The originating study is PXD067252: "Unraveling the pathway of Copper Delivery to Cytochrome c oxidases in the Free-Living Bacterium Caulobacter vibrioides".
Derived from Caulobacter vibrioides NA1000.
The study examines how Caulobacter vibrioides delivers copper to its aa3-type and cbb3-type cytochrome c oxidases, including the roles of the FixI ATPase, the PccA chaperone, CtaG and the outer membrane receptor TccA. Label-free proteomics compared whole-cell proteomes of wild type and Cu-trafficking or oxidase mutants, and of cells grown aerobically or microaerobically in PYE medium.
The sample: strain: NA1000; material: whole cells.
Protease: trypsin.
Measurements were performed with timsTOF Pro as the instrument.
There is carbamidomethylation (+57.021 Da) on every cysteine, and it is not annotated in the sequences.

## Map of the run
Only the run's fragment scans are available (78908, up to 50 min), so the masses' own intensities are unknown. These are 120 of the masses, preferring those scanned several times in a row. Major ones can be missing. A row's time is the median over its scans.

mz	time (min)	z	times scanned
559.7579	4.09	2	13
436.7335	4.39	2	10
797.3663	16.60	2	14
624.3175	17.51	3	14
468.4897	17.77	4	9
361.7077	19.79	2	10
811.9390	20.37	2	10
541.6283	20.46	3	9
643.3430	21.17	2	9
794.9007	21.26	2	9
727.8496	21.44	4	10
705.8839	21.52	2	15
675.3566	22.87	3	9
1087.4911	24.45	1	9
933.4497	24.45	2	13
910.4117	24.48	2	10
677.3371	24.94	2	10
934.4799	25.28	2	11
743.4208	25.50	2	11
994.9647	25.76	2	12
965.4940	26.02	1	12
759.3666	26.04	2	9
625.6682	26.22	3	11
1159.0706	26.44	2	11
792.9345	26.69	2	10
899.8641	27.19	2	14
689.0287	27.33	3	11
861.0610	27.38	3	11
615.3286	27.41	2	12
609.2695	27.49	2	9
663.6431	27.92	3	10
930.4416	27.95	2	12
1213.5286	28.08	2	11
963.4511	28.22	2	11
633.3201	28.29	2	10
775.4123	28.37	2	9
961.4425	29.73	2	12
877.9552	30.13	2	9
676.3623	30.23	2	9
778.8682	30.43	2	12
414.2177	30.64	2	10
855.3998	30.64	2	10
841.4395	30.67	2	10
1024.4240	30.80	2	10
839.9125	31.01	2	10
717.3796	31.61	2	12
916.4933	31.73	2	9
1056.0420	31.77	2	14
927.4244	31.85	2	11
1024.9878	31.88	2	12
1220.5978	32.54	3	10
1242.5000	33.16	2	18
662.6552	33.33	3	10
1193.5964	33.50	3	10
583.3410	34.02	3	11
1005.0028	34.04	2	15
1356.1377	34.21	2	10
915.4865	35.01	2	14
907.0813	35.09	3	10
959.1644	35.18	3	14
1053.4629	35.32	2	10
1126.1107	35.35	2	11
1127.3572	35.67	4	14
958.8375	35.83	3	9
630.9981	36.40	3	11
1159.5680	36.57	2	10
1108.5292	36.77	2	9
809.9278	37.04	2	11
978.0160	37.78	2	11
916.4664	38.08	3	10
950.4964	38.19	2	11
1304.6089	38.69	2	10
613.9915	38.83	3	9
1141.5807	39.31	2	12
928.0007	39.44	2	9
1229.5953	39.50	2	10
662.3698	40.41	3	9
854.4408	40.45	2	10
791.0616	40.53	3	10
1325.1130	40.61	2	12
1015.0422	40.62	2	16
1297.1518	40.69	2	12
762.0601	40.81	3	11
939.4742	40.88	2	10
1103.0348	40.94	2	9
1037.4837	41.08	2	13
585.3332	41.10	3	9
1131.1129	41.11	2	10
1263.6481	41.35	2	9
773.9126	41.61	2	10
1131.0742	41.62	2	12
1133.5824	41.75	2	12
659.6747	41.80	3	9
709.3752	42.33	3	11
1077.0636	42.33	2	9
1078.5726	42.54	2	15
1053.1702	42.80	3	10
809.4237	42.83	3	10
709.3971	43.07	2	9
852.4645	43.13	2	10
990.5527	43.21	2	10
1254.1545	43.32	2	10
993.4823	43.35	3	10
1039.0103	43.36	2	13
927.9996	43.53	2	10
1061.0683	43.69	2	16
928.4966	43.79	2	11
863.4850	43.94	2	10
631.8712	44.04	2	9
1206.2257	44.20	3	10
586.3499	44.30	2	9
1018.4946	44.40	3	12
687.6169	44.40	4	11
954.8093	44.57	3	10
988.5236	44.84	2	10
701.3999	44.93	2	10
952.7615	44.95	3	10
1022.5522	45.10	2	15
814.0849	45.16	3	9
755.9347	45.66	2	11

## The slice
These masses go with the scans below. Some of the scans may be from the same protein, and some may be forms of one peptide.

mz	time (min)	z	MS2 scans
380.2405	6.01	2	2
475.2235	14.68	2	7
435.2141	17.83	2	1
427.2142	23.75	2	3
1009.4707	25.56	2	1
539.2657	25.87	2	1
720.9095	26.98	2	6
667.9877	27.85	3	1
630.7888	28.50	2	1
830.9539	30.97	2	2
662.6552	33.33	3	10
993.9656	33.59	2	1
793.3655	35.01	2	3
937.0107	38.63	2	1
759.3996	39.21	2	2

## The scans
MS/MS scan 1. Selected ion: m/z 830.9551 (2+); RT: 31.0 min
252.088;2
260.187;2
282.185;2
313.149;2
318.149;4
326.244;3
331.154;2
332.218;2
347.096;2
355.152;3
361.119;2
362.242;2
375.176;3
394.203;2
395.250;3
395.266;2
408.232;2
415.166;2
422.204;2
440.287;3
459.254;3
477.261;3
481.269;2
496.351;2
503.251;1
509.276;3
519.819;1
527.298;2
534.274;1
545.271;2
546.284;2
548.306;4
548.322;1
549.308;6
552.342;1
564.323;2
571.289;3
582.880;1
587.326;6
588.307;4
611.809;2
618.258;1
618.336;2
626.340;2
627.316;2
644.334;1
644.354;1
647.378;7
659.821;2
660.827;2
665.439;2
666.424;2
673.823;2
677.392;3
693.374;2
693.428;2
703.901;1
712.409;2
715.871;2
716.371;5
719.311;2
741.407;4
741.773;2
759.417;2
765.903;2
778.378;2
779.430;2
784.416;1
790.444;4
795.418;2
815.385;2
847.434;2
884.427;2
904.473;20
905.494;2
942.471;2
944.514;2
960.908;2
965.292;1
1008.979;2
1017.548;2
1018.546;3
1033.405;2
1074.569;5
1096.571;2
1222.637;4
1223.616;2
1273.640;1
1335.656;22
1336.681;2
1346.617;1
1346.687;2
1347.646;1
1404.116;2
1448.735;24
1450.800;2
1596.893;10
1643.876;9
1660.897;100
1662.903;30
Ions assigned: 362.24: y3 +SKK | 477.26: y4 +D | 548.31: y5 +A | 647.38: y6 +V | 904.47: y9 +GEA | 1017.55: y10 +I | 509.28: y10 2+ | 1074.57: y11 +G | 1335.66: y13 +NM[+15.9949] | 1448.74: y14 +L | 326.24: b3 +IVL | 440.29: b4 +N | 587.33: b5 +M[+15.9949] | 644.33: b6 +G | 459.25: y4-H2O | 659.82: y13-NH3 2+ | 715.87: y14-H2O 2+ | 716.37: y14-NH3 2+ | 765.90: y15-NH3 2+ | 626.34: b6-H2O | 627.32: b6-NH3 | 693.43: b7-CH4SO | 1096.57: b11-NH3 | 1660.90: precursor | 318.15: int M[+15.9949]GI
Leading candidate: IVLNM[+15.9949]GIGEAVADSKK
Reliability: 0.99
From: Large ribosomal subunit protein uL5 (rplE, B8H4E6)

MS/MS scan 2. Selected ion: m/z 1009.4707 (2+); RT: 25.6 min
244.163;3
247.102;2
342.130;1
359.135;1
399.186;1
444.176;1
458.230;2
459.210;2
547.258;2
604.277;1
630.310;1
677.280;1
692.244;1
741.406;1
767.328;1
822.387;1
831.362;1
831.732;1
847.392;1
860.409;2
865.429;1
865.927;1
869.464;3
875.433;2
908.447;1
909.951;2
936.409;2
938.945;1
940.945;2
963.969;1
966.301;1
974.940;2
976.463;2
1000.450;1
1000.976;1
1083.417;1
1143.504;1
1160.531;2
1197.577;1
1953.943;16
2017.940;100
Ions assigned: 244.16: y2 +PK | 875.43: y7 | 976.46: y8 +T | 547.26: b5 | 822.39: b7 +QF | 1143.50: b10 +GYT | 767.33: b13 2+ +NEM[+15.9949] | 831.36: b14 2+ +Q | 936.41: b16 2+ +IP | 1000.45: precursor-H2O 2+ | 1000.98: precursor-NH3 2+ | 2017.94: precursor
Leading candidate: AAM[+15.9949]KEQFGYTNEM[+15.9949]QIPK
Reliability: 0.90
From: Large ribosomal subunit protein uL5 (rplE, B8H4E6)

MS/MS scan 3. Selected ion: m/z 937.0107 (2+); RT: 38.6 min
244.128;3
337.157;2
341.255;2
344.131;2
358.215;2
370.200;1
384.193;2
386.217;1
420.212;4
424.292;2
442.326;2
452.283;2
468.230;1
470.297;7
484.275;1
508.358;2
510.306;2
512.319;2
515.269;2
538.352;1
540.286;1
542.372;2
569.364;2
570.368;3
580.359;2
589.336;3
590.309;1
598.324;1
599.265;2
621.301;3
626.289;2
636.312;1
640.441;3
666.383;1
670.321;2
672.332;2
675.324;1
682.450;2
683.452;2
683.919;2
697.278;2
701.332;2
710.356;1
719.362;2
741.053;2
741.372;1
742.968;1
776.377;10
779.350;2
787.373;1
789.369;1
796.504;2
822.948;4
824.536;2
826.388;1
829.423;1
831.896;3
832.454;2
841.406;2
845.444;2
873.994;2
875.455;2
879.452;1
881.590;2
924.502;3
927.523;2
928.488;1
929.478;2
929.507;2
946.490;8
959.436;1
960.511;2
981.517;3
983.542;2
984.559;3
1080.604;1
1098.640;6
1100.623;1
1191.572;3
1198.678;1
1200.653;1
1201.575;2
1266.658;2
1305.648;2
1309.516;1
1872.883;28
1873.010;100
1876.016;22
Ions assigned: 420.21: y4 | 590.31: y6 +AV | 719.36: y7 +E | 776.38: y8 +G | 946.49: y10 +GI | 1191.57: y12 +NM | 822.95: y16 2+ | 470.30: b4 | 569.36: b5 +V | 682.45: b6 +L | 796.50: b7 +N | 927.52: b8 +M | 984.56: b9 +G | 452.28: b4-H2O | 484.28: b9-NH3 2+ | 1080.60: b10-NH3 | 1266.66: b12-NH3 | 928.49: precursor-NH3 2+ | 1873.01: precursor
Leading candidate: LDKIVLNMGIGEAVADSK
Reliability: 0.99
From: Large ribosomal subunit protein uL5 (rplE, B8H4E6)

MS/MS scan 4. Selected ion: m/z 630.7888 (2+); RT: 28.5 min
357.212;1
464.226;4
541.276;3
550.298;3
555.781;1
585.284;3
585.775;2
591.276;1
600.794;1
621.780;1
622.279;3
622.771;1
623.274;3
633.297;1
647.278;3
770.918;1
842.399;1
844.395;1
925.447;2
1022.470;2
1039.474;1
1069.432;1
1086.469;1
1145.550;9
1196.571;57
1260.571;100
Ions assigned: 550.30: y4 | 842.40: y6 +YE | 1145.55: y8 +RM[+15.9949] | 1086.47: b8 | 925.45: y7-CH4SO | 647.28: b5-CH4SO | 1069.43: b8-NH3 | 621.78: precursor-H2O 2+ | 622.28: precursor-NH3 2+ | 1260.57: precursor
Leading candidate: DRM[+15.9949]YEFLDR
Reliability: 0.90
From: Large ribosomal subunit protein uL5 (rplE, B8H4E6)

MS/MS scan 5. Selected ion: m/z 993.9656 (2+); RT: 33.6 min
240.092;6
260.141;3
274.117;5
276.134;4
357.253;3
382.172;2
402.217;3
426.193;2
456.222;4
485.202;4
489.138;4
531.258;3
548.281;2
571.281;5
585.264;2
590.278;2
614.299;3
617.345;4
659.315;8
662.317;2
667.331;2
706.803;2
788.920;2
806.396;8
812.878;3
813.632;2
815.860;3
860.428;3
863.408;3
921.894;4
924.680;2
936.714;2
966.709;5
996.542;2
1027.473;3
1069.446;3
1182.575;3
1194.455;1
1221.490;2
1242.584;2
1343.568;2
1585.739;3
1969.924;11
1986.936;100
Ions assigned: 357.25: y3 +IPK | 617.35: y5 +MQ[+0.9840] | 860.43: y7 +NE | 1585.74: y13 | 274.12: b3 +AAM | 402.22: b4 +K | 531.26: b5 +E | 659.32: b6 +Q | 806.40: b7 +F | 863.41: b8 +G | 815.86: b14 2+
Leading candidate: AAMKEQFGYTNEMQ[+0.9840]IPK
Reliability: 0.85
Other contenders: AAMKEQFGYTN[+0.9840]EMQIPK (0.10)
From: Large ribosomal subunit protein uL5 (rplE, B8H4E6)

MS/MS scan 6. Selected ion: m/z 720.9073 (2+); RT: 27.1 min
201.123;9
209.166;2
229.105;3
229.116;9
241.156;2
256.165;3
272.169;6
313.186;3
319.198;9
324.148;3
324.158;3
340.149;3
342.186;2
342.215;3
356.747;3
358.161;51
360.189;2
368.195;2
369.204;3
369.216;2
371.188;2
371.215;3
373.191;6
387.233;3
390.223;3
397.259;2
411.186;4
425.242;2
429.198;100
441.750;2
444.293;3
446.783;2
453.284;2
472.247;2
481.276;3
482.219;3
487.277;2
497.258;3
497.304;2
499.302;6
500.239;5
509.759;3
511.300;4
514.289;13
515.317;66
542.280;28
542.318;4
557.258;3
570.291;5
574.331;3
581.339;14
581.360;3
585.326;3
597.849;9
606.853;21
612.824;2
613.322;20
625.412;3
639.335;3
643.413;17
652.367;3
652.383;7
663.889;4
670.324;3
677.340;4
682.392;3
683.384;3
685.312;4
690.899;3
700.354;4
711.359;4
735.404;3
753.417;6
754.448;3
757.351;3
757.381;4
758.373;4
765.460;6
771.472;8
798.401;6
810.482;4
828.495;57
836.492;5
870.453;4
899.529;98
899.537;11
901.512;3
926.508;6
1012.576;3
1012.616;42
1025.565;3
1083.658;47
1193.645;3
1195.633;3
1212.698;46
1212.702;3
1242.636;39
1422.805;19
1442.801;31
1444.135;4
Ions assigned: 319.20: y3 +ATK | 515.32: y5 +PV | 643.41: y6 +K | 771.47: y7 +Q | 828.50: y8 +G | 899.53: y9 +A | 1012.62: y10 +I | 1083.66: y11 +A | 1212.70: y12 +Q[+0.9840] | 606.85: y12 2+ | 229.12: b2 +DL | 358.16: b3 +Q[+0.9840] | 429.20: b4 +A | 542.28: b5 +I | 613.32: b6 +A | 798.40: b8 +GQ | 926.51: b9 +K | 1193.65: b12 +PVA | 497.30: y5-H2O | 625.41: y6-H2O | 754.45: y7-NH3 | 810.48: y8-H2O | 441.75: y9-NH3 2+ | 597.85: y12-H2O 2+ | 340.15: b3-H2O | 411.19: b4-H2O | 639.34: b13-NH3 2+ | 201.12: a2 | 514.29: a5 | 585.33: a6 | 256.17: int AIA | 313.19: int AIAG | 369.22: int PVAT | 453.28: int QKPV
Leading candidate: DLQ[+0.9840]AIAGQKPVATK
Reliability: 0.99
From: Large ribosomal subunit protein uL5 (rplE, B8H4E6)

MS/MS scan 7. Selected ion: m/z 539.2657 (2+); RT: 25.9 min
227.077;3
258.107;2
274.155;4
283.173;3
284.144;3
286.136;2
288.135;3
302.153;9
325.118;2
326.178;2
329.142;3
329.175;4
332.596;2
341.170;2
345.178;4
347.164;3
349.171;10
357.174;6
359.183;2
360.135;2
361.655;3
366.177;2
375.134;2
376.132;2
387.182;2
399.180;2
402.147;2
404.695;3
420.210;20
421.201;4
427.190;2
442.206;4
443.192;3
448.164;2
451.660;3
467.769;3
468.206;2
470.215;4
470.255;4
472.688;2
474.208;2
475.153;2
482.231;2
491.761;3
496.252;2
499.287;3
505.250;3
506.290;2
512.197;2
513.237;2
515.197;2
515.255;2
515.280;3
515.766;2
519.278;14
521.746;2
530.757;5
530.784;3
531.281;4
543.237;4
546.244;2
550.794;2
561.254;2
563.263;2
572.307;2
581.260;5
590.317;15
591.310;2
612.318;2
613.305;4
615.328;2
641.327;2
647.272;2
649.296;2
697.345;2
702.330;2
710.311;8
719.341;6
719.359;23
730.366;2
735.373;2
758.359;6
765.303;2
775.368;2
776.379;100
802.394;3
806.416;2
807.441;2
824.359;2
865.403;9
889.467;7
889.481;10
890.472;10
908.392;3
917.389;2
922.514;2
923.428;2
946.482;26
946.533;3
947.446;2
Relative to scan 3, the neutral mass is about 795.49 Da lighter. Shared peaks include that scan's y4, y6, y7, y8 and y10.
Ions assigned: 349.17: y3 +DSK | 420.21: y4 +A | 519.28: y5 +V | 590.32: y6 +A | 719.36: y7 +E | 776.38: y8 +G | 889.47: y9 +I | 946.48: y10 +G | 302.15: b3 +MGI | 572.31: y6-H2O | 702.33: y7-NH3 | 758.36: y8-H2O | 284.14: b3-H2O | 274.16: a3 | 530.76: precursor-NH3 2+ | 258.11: int GEA
Leading candidate: MGIGEAVADSK
Reliability: 0.99
From: Large ribosomal subunit protein uL5 (rplE, B8H4E6)

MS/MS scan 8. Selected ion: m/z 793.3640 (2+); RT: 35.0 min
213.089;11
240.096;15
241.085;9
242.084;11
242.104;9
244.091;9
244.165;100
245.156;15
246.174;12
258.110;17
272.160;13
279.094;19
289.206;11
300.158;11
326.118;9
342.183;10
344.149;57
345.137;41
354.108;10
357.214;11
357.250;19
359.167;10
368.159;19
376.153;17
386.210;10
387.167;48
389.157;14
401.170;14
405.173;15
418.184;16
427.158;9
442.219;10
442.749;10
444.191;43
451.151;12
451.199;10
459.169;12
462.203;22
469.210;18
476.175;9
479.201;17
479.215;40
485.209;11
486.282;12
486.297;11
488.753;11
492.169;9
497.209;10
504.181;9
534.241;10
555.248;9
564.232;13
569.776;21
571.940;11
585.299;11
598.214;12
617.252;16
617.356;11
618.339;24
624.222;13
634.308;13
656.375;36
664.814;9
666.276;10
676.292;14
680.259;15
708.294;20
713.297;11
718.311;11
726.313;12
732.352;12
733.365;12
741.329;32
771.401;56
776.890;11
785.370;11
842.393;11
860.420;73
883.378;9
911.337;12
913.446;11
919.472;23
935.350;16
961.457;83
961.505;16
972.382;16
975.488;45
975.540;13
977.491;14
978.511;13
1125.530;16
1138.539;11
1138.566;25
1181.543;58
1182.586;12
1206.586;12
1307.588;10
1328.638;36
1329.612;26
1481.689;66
Against scan 5, the neutral mass is about 401.20 Da lighter. The peaks in common include scan 5's y3 and y7. Shifted by that mass: that scan's b6 to 258.11 (b2 here), b8 to 462.20 (b4 here).
Ions assigned: 244.17: y2 +PK | 357.25: y3 +I | 486.30: y4 +Q[+0.9840] | 860.42: y7 +NEM | 961.46: y8 +T | 1181.54: y10 +GY | 1328.64: y11 +F | 664.81: y11 2+ | 258.11: b2 +EQ | 405.17: b3 +F | 462.20: b4 +G | 726.31: b6 +YT | 842.39: y7-H2O | 240.10: b2-H2O | 241.09: b2-NH3 | 387.17: b3-H2O | 444.19: b4-H2O | 708.29: b6-H2O | 368.16: int FGY | 469.21: int FGYT
Leading candidate: EQFGYTNEMQ[+0.9840]IPK
Reliability: 0.90
Other contenders: EQFGYTN[+0.9840]EMQIPK (0.05)
From: Large ribosomal subunit protein uL5 (rplE, B8H4E6)

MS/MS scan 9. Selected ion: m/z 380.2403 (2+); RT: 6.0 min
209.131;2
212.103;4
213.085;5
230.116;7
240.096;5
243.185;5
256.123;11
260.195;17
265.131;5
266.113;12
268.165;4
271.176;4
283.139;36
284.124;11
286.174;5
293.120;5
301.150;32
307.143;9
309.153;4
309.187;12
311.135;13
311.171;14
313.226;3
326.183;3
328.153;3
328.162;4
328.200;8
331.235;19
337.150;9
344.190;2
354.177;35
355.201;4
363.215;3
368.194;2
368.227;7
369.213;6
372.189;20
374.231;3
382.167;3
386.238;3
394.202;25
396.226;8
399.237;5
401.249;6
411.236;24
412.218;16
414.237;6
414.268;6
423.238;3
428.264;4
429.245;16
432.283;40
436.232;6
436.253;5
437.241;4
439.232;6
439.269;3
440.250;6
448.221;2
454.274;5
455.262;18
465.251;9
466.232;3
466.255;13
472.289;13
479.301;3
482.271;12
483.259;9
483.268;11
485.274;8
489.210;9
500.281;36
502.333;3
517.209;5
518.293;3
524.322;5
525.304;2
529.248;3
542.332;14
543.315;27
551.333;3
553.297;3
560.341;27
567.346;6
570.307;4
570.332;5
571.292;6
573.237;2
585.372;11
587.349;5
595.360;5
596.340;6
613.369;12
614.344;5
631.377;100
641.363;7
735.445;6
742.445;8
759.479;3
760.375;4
Ions assigned: 260.20: y2 +LK | 331.24: y3 +A | 432.28: y4 +T | 560.34: y5 +Q | 631.38: y6 +A | 328.20: b3 +KAQ | 429.25: b4 +T | 500.28: b5 +A | 613.37: b6 +L | 313.23: y3-H2O | 414.27: y4-H2O | 542.33: y5-H2O | 543.32: y5-NH3 | 614.34: y6-NH3 | 311.17: b3-NH3 | 411.24: b4-H2O | 412.22: b4-NH3 | 482.27: b5-H2O | 483.26: b5-NH3 | 595.36: b6-H2O | 596.34: b6-NH3 | 401.25: a4 | 472.29: a5 | 585.37: a6 | 759.48: precursor | 212.10: int QT-H2O | 230.12: int QT | 268.17: int TAL-H2O | 283.14: int AQT-H2O | 286.17: int TAL | 301.15: int AQT | 372.19: int AQTA | 414.24: int QTAL
Leading candidate: KAQTALK
Reliability: 0.99
From: Large ribosomal subunit protein uL5 (rplE, B8H4E6)

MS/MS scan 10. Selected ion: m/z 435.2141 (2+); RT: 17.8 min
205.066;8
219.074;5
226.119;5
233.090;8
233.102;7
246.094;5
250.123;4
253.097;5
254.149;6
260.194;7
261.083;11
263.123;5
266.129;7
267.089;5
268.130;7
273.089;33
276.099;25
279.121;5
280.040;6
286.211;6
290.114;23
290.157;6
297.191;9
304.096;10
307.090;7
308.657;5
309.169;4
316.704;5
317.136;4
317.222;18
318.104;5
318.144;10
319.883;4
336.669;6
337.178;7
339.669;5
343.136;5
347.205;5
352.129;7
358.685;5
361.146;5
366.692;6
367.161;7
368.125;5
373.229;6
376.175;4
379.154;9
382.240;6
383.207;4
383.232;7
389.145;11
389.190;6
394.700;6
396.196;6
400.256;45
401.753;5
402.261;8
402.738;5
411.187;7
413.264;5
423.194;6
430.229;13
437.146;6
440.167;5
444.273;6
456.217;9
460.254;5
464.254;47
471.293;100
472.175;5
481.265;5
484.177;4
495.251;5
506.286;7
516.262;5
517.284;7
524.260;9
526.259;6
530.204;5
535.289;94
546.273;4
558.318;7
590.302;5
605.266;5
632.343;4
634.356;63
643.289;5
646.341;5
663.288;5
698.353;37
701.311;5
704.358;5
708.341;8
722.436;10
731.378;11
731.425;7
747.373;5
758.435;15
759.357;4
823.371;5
Ions assigned: 260.19: y2 +LK | 317.22: y3 +G | 464.25: y4 +M[+15.9949] | 535.29: y5 +A | 698.35: y6 +Y | 400.26: y4-CH4SO | 471.29: y5-CH4SO | 634.36: y6-CH4SO | 318.10: b3-NH3 | 389.15: b4-NH3 | 276.10: int AM[+15.9949]G
Leading candidate: GNYAM[+15.9949]GLK
Reliability: 0.99
From: Large ribosomal subunit protein uL5 (rplE, B8H4E6)

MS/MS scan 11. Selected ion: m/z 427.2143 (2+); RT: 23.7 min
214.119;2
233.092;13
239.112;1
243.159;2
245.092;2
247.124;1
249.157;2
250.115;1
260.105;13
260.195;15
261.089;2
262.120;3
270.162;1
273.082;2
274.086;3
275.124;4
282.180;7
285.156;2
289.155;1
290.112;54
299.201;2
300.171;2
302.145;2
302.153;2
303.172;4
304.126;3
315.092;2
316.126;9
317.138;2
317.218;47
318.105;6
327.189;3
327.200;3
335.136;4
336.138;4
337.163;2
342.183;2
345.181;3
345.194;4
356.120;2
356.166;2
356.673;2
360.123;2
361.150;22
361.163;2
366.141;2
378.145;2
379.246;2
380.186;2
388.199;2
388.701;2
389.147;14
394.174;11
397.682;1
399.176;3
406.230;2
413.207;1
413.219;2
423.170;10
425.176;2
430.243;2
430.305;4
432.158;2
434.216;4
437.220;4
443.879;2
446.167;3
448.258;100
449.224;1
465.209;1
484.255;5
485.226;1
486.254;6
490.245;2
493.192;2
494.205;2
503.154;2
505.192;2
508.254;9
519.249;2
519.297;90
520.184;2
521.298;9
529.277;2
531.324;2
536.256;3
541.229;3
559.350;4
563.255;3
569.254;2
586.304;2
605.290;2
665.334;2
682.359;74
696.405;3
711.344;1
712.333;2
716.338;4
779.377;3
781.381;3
Against scan 10, the neutral mass is about 16.00 Da lighter. The peaks in common include scan 10's y2 and y3. Moved by the same mass: scan 10's y4 to 448.26, y5 to 519.30, y6 to 682.36.
Ions assigned: 260.20: y2 +LK | 317.22: y3 +G | 448.26: y4 +M | 519.30: y5 +A | 682.36: y6 +Y | 335.14: b3 +GNY | 665.33: y6-NH3 | 779.38: y7-NH3 | 318.11: b3-NH3 | 389.15: b4-NH3 | 520.18: b5-NH3 | 260.11: int AMG | 302.15: int MGL | 423.17: int YAMG
Leading candidate: GNYAMGLK
Reliability: 0.99
From: Large ribosomal subunit protein uL5 (rplE, B8H4E6)

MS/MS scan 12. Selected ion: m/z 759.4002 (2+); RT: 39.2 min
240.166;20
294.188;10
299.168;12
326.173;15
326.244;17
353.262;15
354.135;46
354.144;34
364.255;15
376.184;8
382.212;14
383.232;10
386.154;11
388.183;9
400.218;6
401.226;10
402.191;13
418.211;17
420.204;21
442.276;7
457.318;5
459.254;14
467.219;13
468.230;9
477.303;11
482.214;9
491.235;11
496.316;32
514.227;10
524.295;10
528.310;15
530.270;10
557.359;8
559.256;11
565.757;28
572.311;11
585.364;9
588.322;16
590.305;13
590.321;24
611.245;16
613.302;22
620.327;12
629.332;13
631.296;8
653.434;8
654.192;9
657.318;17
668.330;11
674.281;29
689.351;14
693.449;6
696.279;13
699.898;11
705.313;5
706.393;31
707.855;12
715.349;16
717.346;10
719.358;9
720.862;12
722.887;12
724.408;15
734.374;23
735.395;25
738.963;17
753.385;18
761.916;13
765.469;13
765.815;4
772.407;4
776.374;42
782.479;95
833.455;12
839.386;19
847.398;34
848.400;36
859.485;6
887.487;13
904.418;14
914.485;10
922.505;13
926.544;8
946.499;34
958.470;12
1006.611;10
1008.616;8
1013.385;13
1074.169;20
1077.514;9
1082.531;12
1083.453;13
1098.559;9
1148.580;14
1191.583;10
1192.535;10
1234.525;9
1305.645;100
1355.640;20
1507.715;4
Relative to scan 3, this peptide measures about 355.22 Da lighter. The peaks in common include that scan's y4, y6, y7, y8 and y10. Moved by the same mass: scan 3's b8 to 572.31 (b5 here), b9 to 629.33 (b6 here).
Ions assigned: 420.20: y4 | 590.32: y6 +AV | 719.36: y7 +E | 776.37: y8 +G | 946.50: y10 +GI | 1077.51: y11 +M | 1192.54: y12 +N[+0.9840] | 1305.65: y13 +L | 326.24: b3 +IVL | 572.31: b5 +N[+0.9840]M | 629.33: b6 +G | 402.19: y4-H2O | 530.27: y11-H2O 2+ | 724.41: b7-H2O
Leading candidate: IVLN[+0.9840]MGIGEAVADSK
Reliability: 0.98
From: Large ribosomal subunit protein uL5 (rplE, B8H4E6)

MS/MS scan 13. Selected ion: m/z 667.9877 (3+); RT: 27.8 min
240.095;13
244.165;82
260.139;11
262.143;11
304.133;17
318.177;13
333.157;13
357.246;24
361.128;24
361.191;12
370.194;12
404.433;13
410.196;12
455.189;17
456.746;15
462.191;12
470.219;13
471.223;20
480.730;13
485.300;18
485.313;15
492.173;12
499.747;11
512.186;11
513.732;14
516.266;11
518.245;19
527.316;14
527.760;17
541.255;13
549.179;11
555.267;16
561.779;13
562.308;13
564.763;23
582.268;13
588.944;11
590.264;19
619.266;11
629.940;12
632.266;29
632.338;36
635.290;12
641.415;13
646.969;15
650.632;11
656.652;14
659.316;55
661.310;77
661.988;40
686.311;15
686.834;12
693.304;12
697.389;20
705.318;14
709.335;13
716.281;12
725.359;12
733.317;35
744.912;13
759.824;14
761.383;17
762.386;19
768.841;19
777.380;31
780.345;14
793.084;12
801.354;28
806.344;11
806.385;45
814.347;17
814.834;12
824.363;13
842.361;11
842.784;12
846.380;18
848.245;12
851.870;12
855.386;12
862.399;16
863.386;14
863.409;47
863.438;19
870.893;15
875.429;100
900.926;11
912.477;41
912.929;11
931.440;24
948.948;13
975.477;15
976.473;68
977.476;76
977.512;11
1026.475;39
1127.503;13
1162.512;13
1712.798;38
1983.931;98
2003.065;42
Compared with scan 2, the neutral mass is about 15.99 Da lighter. Shared peaks include scan 2's y2, y7 and y8. Shifted by that mass: scan 2's b7 to 806.39, b10 to 1127.50.
Ions assigned: 244.17: y2 +PK | 357.25: y3 +I | 485.31: y4 +Q | 632.34: y5 +M[+15.9949] | 761.38: y6 +E | 875.43: y7 +N | 976.47: y8 +T | 659.32: b6 | 806.39: b7 +F | 863.41: b8 +G | 1026.48: b9 +Y | 513.73: b9 2+ | 1127.50: b10 +T | 697.39: y6-CH4SO | 912.48: y8-CH4SO | 590.26: y10-NH3 2+ | 846.38: b8-NH3 | 555.27: b10-H2O 2+ | 814.35: b14-H2O 2+ | 814.83: b14-NH3 2+ | 870.89: b15-H2O 2+ | 661.99: precursor-H2O 3+ | 333.16: int QFG | 492.17: int TNEM[+15.9949] | 977.48: y8 M+1
Leading candidate: AAMKEQFGYTNEM[+15.9949]QIPK
Reliability: 0.99
From: Large ribosomal subunit protein uL5 (rplE, B8H4E6)

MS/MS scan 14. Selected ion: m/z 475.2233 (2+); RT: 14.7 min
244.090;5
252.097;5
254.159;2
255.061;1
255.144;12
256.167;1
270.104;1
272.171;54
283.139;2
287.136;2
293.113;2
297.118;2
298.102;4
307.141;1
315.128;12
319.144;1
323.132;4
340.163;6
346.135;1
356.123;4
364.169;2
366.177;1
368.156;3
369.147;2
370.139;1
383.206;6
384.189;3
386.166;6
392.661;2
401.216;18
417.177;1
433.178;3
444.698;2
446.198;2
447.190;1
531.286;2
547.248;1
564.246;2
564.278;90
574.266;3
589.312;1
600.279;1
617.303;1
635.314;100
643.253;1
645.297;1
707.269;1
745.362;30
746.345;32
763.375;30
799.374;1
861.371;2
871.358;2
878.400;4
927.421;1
Ions assigned: 272.17: y2 +PR | 401.22: y3 +E | 564.28: y4 +Y | 635.31: y5 +A | 763.38: y6 +Q | 878.40: y7 +D | 315.13: b3 +ADQ | 386.17: b4 +A | 254.16: y2-H2O | 255.14: y2-NH3 | 383.21: y3-H2O | 384.19: y3-NH3 | 547.25: y4-NH3 | 617.30: y5-H2O | 745.36: y6-H2O | 746.35: y6-NH3 | 861.37: y7-NH3 | 297.12: b3-H2O | 298.10: b3-NH3 | 368.16: b4-H2O | 287.14: a3 | 244.09: int DQ | 293.11: int YE
Leading candidate: ADQAYEPR
Reliability: 0.99
From: Large ribosomal subunit protein uL5 (rplE, B8H4E6)

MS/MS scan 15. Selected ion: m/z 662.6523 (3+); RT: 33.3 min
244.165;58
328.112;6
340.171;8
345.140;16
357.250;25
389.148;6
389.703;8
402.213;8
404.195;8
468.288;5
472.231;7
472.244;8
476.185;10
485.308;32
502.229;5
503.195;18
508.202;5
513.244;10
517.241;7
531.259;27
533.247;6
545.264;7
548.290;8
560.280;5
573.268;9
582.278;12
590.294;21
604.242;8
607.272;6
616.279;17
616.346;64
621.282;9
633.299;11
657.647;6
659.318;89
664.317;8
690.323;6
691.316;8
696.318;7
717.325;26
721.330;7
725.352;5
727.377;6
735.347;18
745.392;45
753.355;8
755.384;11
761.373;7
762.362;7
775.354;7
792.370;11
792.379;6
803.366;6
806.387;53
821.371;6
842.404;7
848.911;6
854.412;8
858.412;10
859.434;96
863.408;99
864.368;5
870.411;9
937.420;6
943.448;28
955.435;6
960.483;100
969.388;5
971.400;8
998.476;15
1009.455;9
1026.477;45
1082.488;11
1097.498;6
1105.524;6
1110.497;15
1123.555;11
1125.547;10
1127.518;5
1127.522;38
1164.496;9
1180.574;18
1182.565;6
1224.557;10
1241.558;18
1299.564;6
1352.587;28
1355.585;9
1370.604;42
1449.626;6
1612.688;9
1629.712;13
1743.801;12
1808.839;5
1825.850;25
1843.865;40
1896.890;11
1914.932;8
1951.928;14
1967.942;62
Compared with scan 5, this peptide measures about 0.98 Da lighter. The peaks in common include scan 5's b4, b5, b6, b7, b8 and y3. Moved by the same mass: scan 5's y7 to 859.43.
Ions assigned: 244.17: y2 +PK | 357.25: y3 +I | 485.31: y4 +Q | 616.35: y5 +M | 745.39: y6 +E | 859.43: y7 +N | 960.48: y8 +T | 1123.56: y9 +Y | 1180.57: y10 +G | 664.32: y11 2+ +F | 1843.87: y15 | 1914.93: y16 +A | 402.21: b4 | 531.26: b5 +E | 659.32: b6 +Q | 806.39: b7 +F | 863.41: b8 +G | 1026.48: b9 +Y | 1127.52: b10 +T | 1241.56: b11 +N | 621.28: b11 2+ | 1370.60: b12 +E | 1629.71: b14 +MQ | 468.29: y4-NH3 | 727.38: y6-H2O | 842.40: y7-NH3 | 943.45: y8-NH3 | 472.23: y8-NH3 2+ | 1105.52: y9-H2O | 582.28: y10-NH3 2+ | 1825.85: y15-H2O | 1896.89: y16-H2O | 513.24: b5-H2O | 1009.46: b9-NH3 | 1110.50: b10-NH3 | 1224.56: b11-NH3 | 1352.59: b12-H2O | 1612.69: b14-NH3 | 998.48: a9 | 345.14: int TNE | 389.15: int EMQ | 476.19: int TNEM | 502.23: int EMQI | 503.20: int NEMQ | 508.20: int YTNE | 517.24: int MKEQ
Leading candidate: AAMKEQFGYTNEMQIPK
Reliability: 0.99
From: Large ribosomal subunit protein uL5 (rplE, B8H4E6)

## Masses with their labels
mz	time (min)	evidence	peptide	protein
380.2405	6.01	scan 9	KAQTALK	rplE
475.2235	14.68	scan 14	ADQAYEPR	rplE
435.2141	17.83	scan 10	GNYAM[+15.9949]GLK	rplE
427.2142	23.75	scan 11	GNYAMGLK	rplE
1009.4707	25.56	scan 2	AAM[+15.9949]KEQFGYTNEM[+15.9949]QIPK	rplE
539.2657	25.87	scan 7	MGIGEAVADSK	rplE
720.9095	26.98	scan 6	DLQ[+0.9840]AIAGQKPVATK	rplE
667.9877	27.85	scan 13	AAMKEQFGYTNEM[+15.9949]QIPK	rplE
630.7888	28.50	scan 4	DRM[+15.9949]YEFLDR	rplE
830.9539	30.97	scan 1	IVLNM[+15.9949]GIGEAVADSKK	rplE
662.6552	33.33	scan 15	AAMKEQFGYTNEMQIPK	rplE
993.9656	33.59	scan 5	AAMKEQFGYTNEMQ[+0.9840]IPK (site uncertain)	rplE
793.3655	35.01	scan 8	EQFGYTNEMQ[+0.9840]IPK (site uncertain)	rplE
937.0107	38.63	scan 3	LDKIVLNMGIGEAVADSK	rplE
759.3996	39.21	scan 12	IVLN[+0.9840]MGIGEAVADSK	rplE

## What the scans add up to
- Scans 1, 2, 3, 4, 5, 6, 7, 8, 9, 10, 11, 12, 13, 14 and 15: 11 peptides of Large ribosomal subunit protein uL5 (rplE, B8H4E6). These scans cover residues 2-9, 20-75, 100-108 and 132-139 of its 185 residues.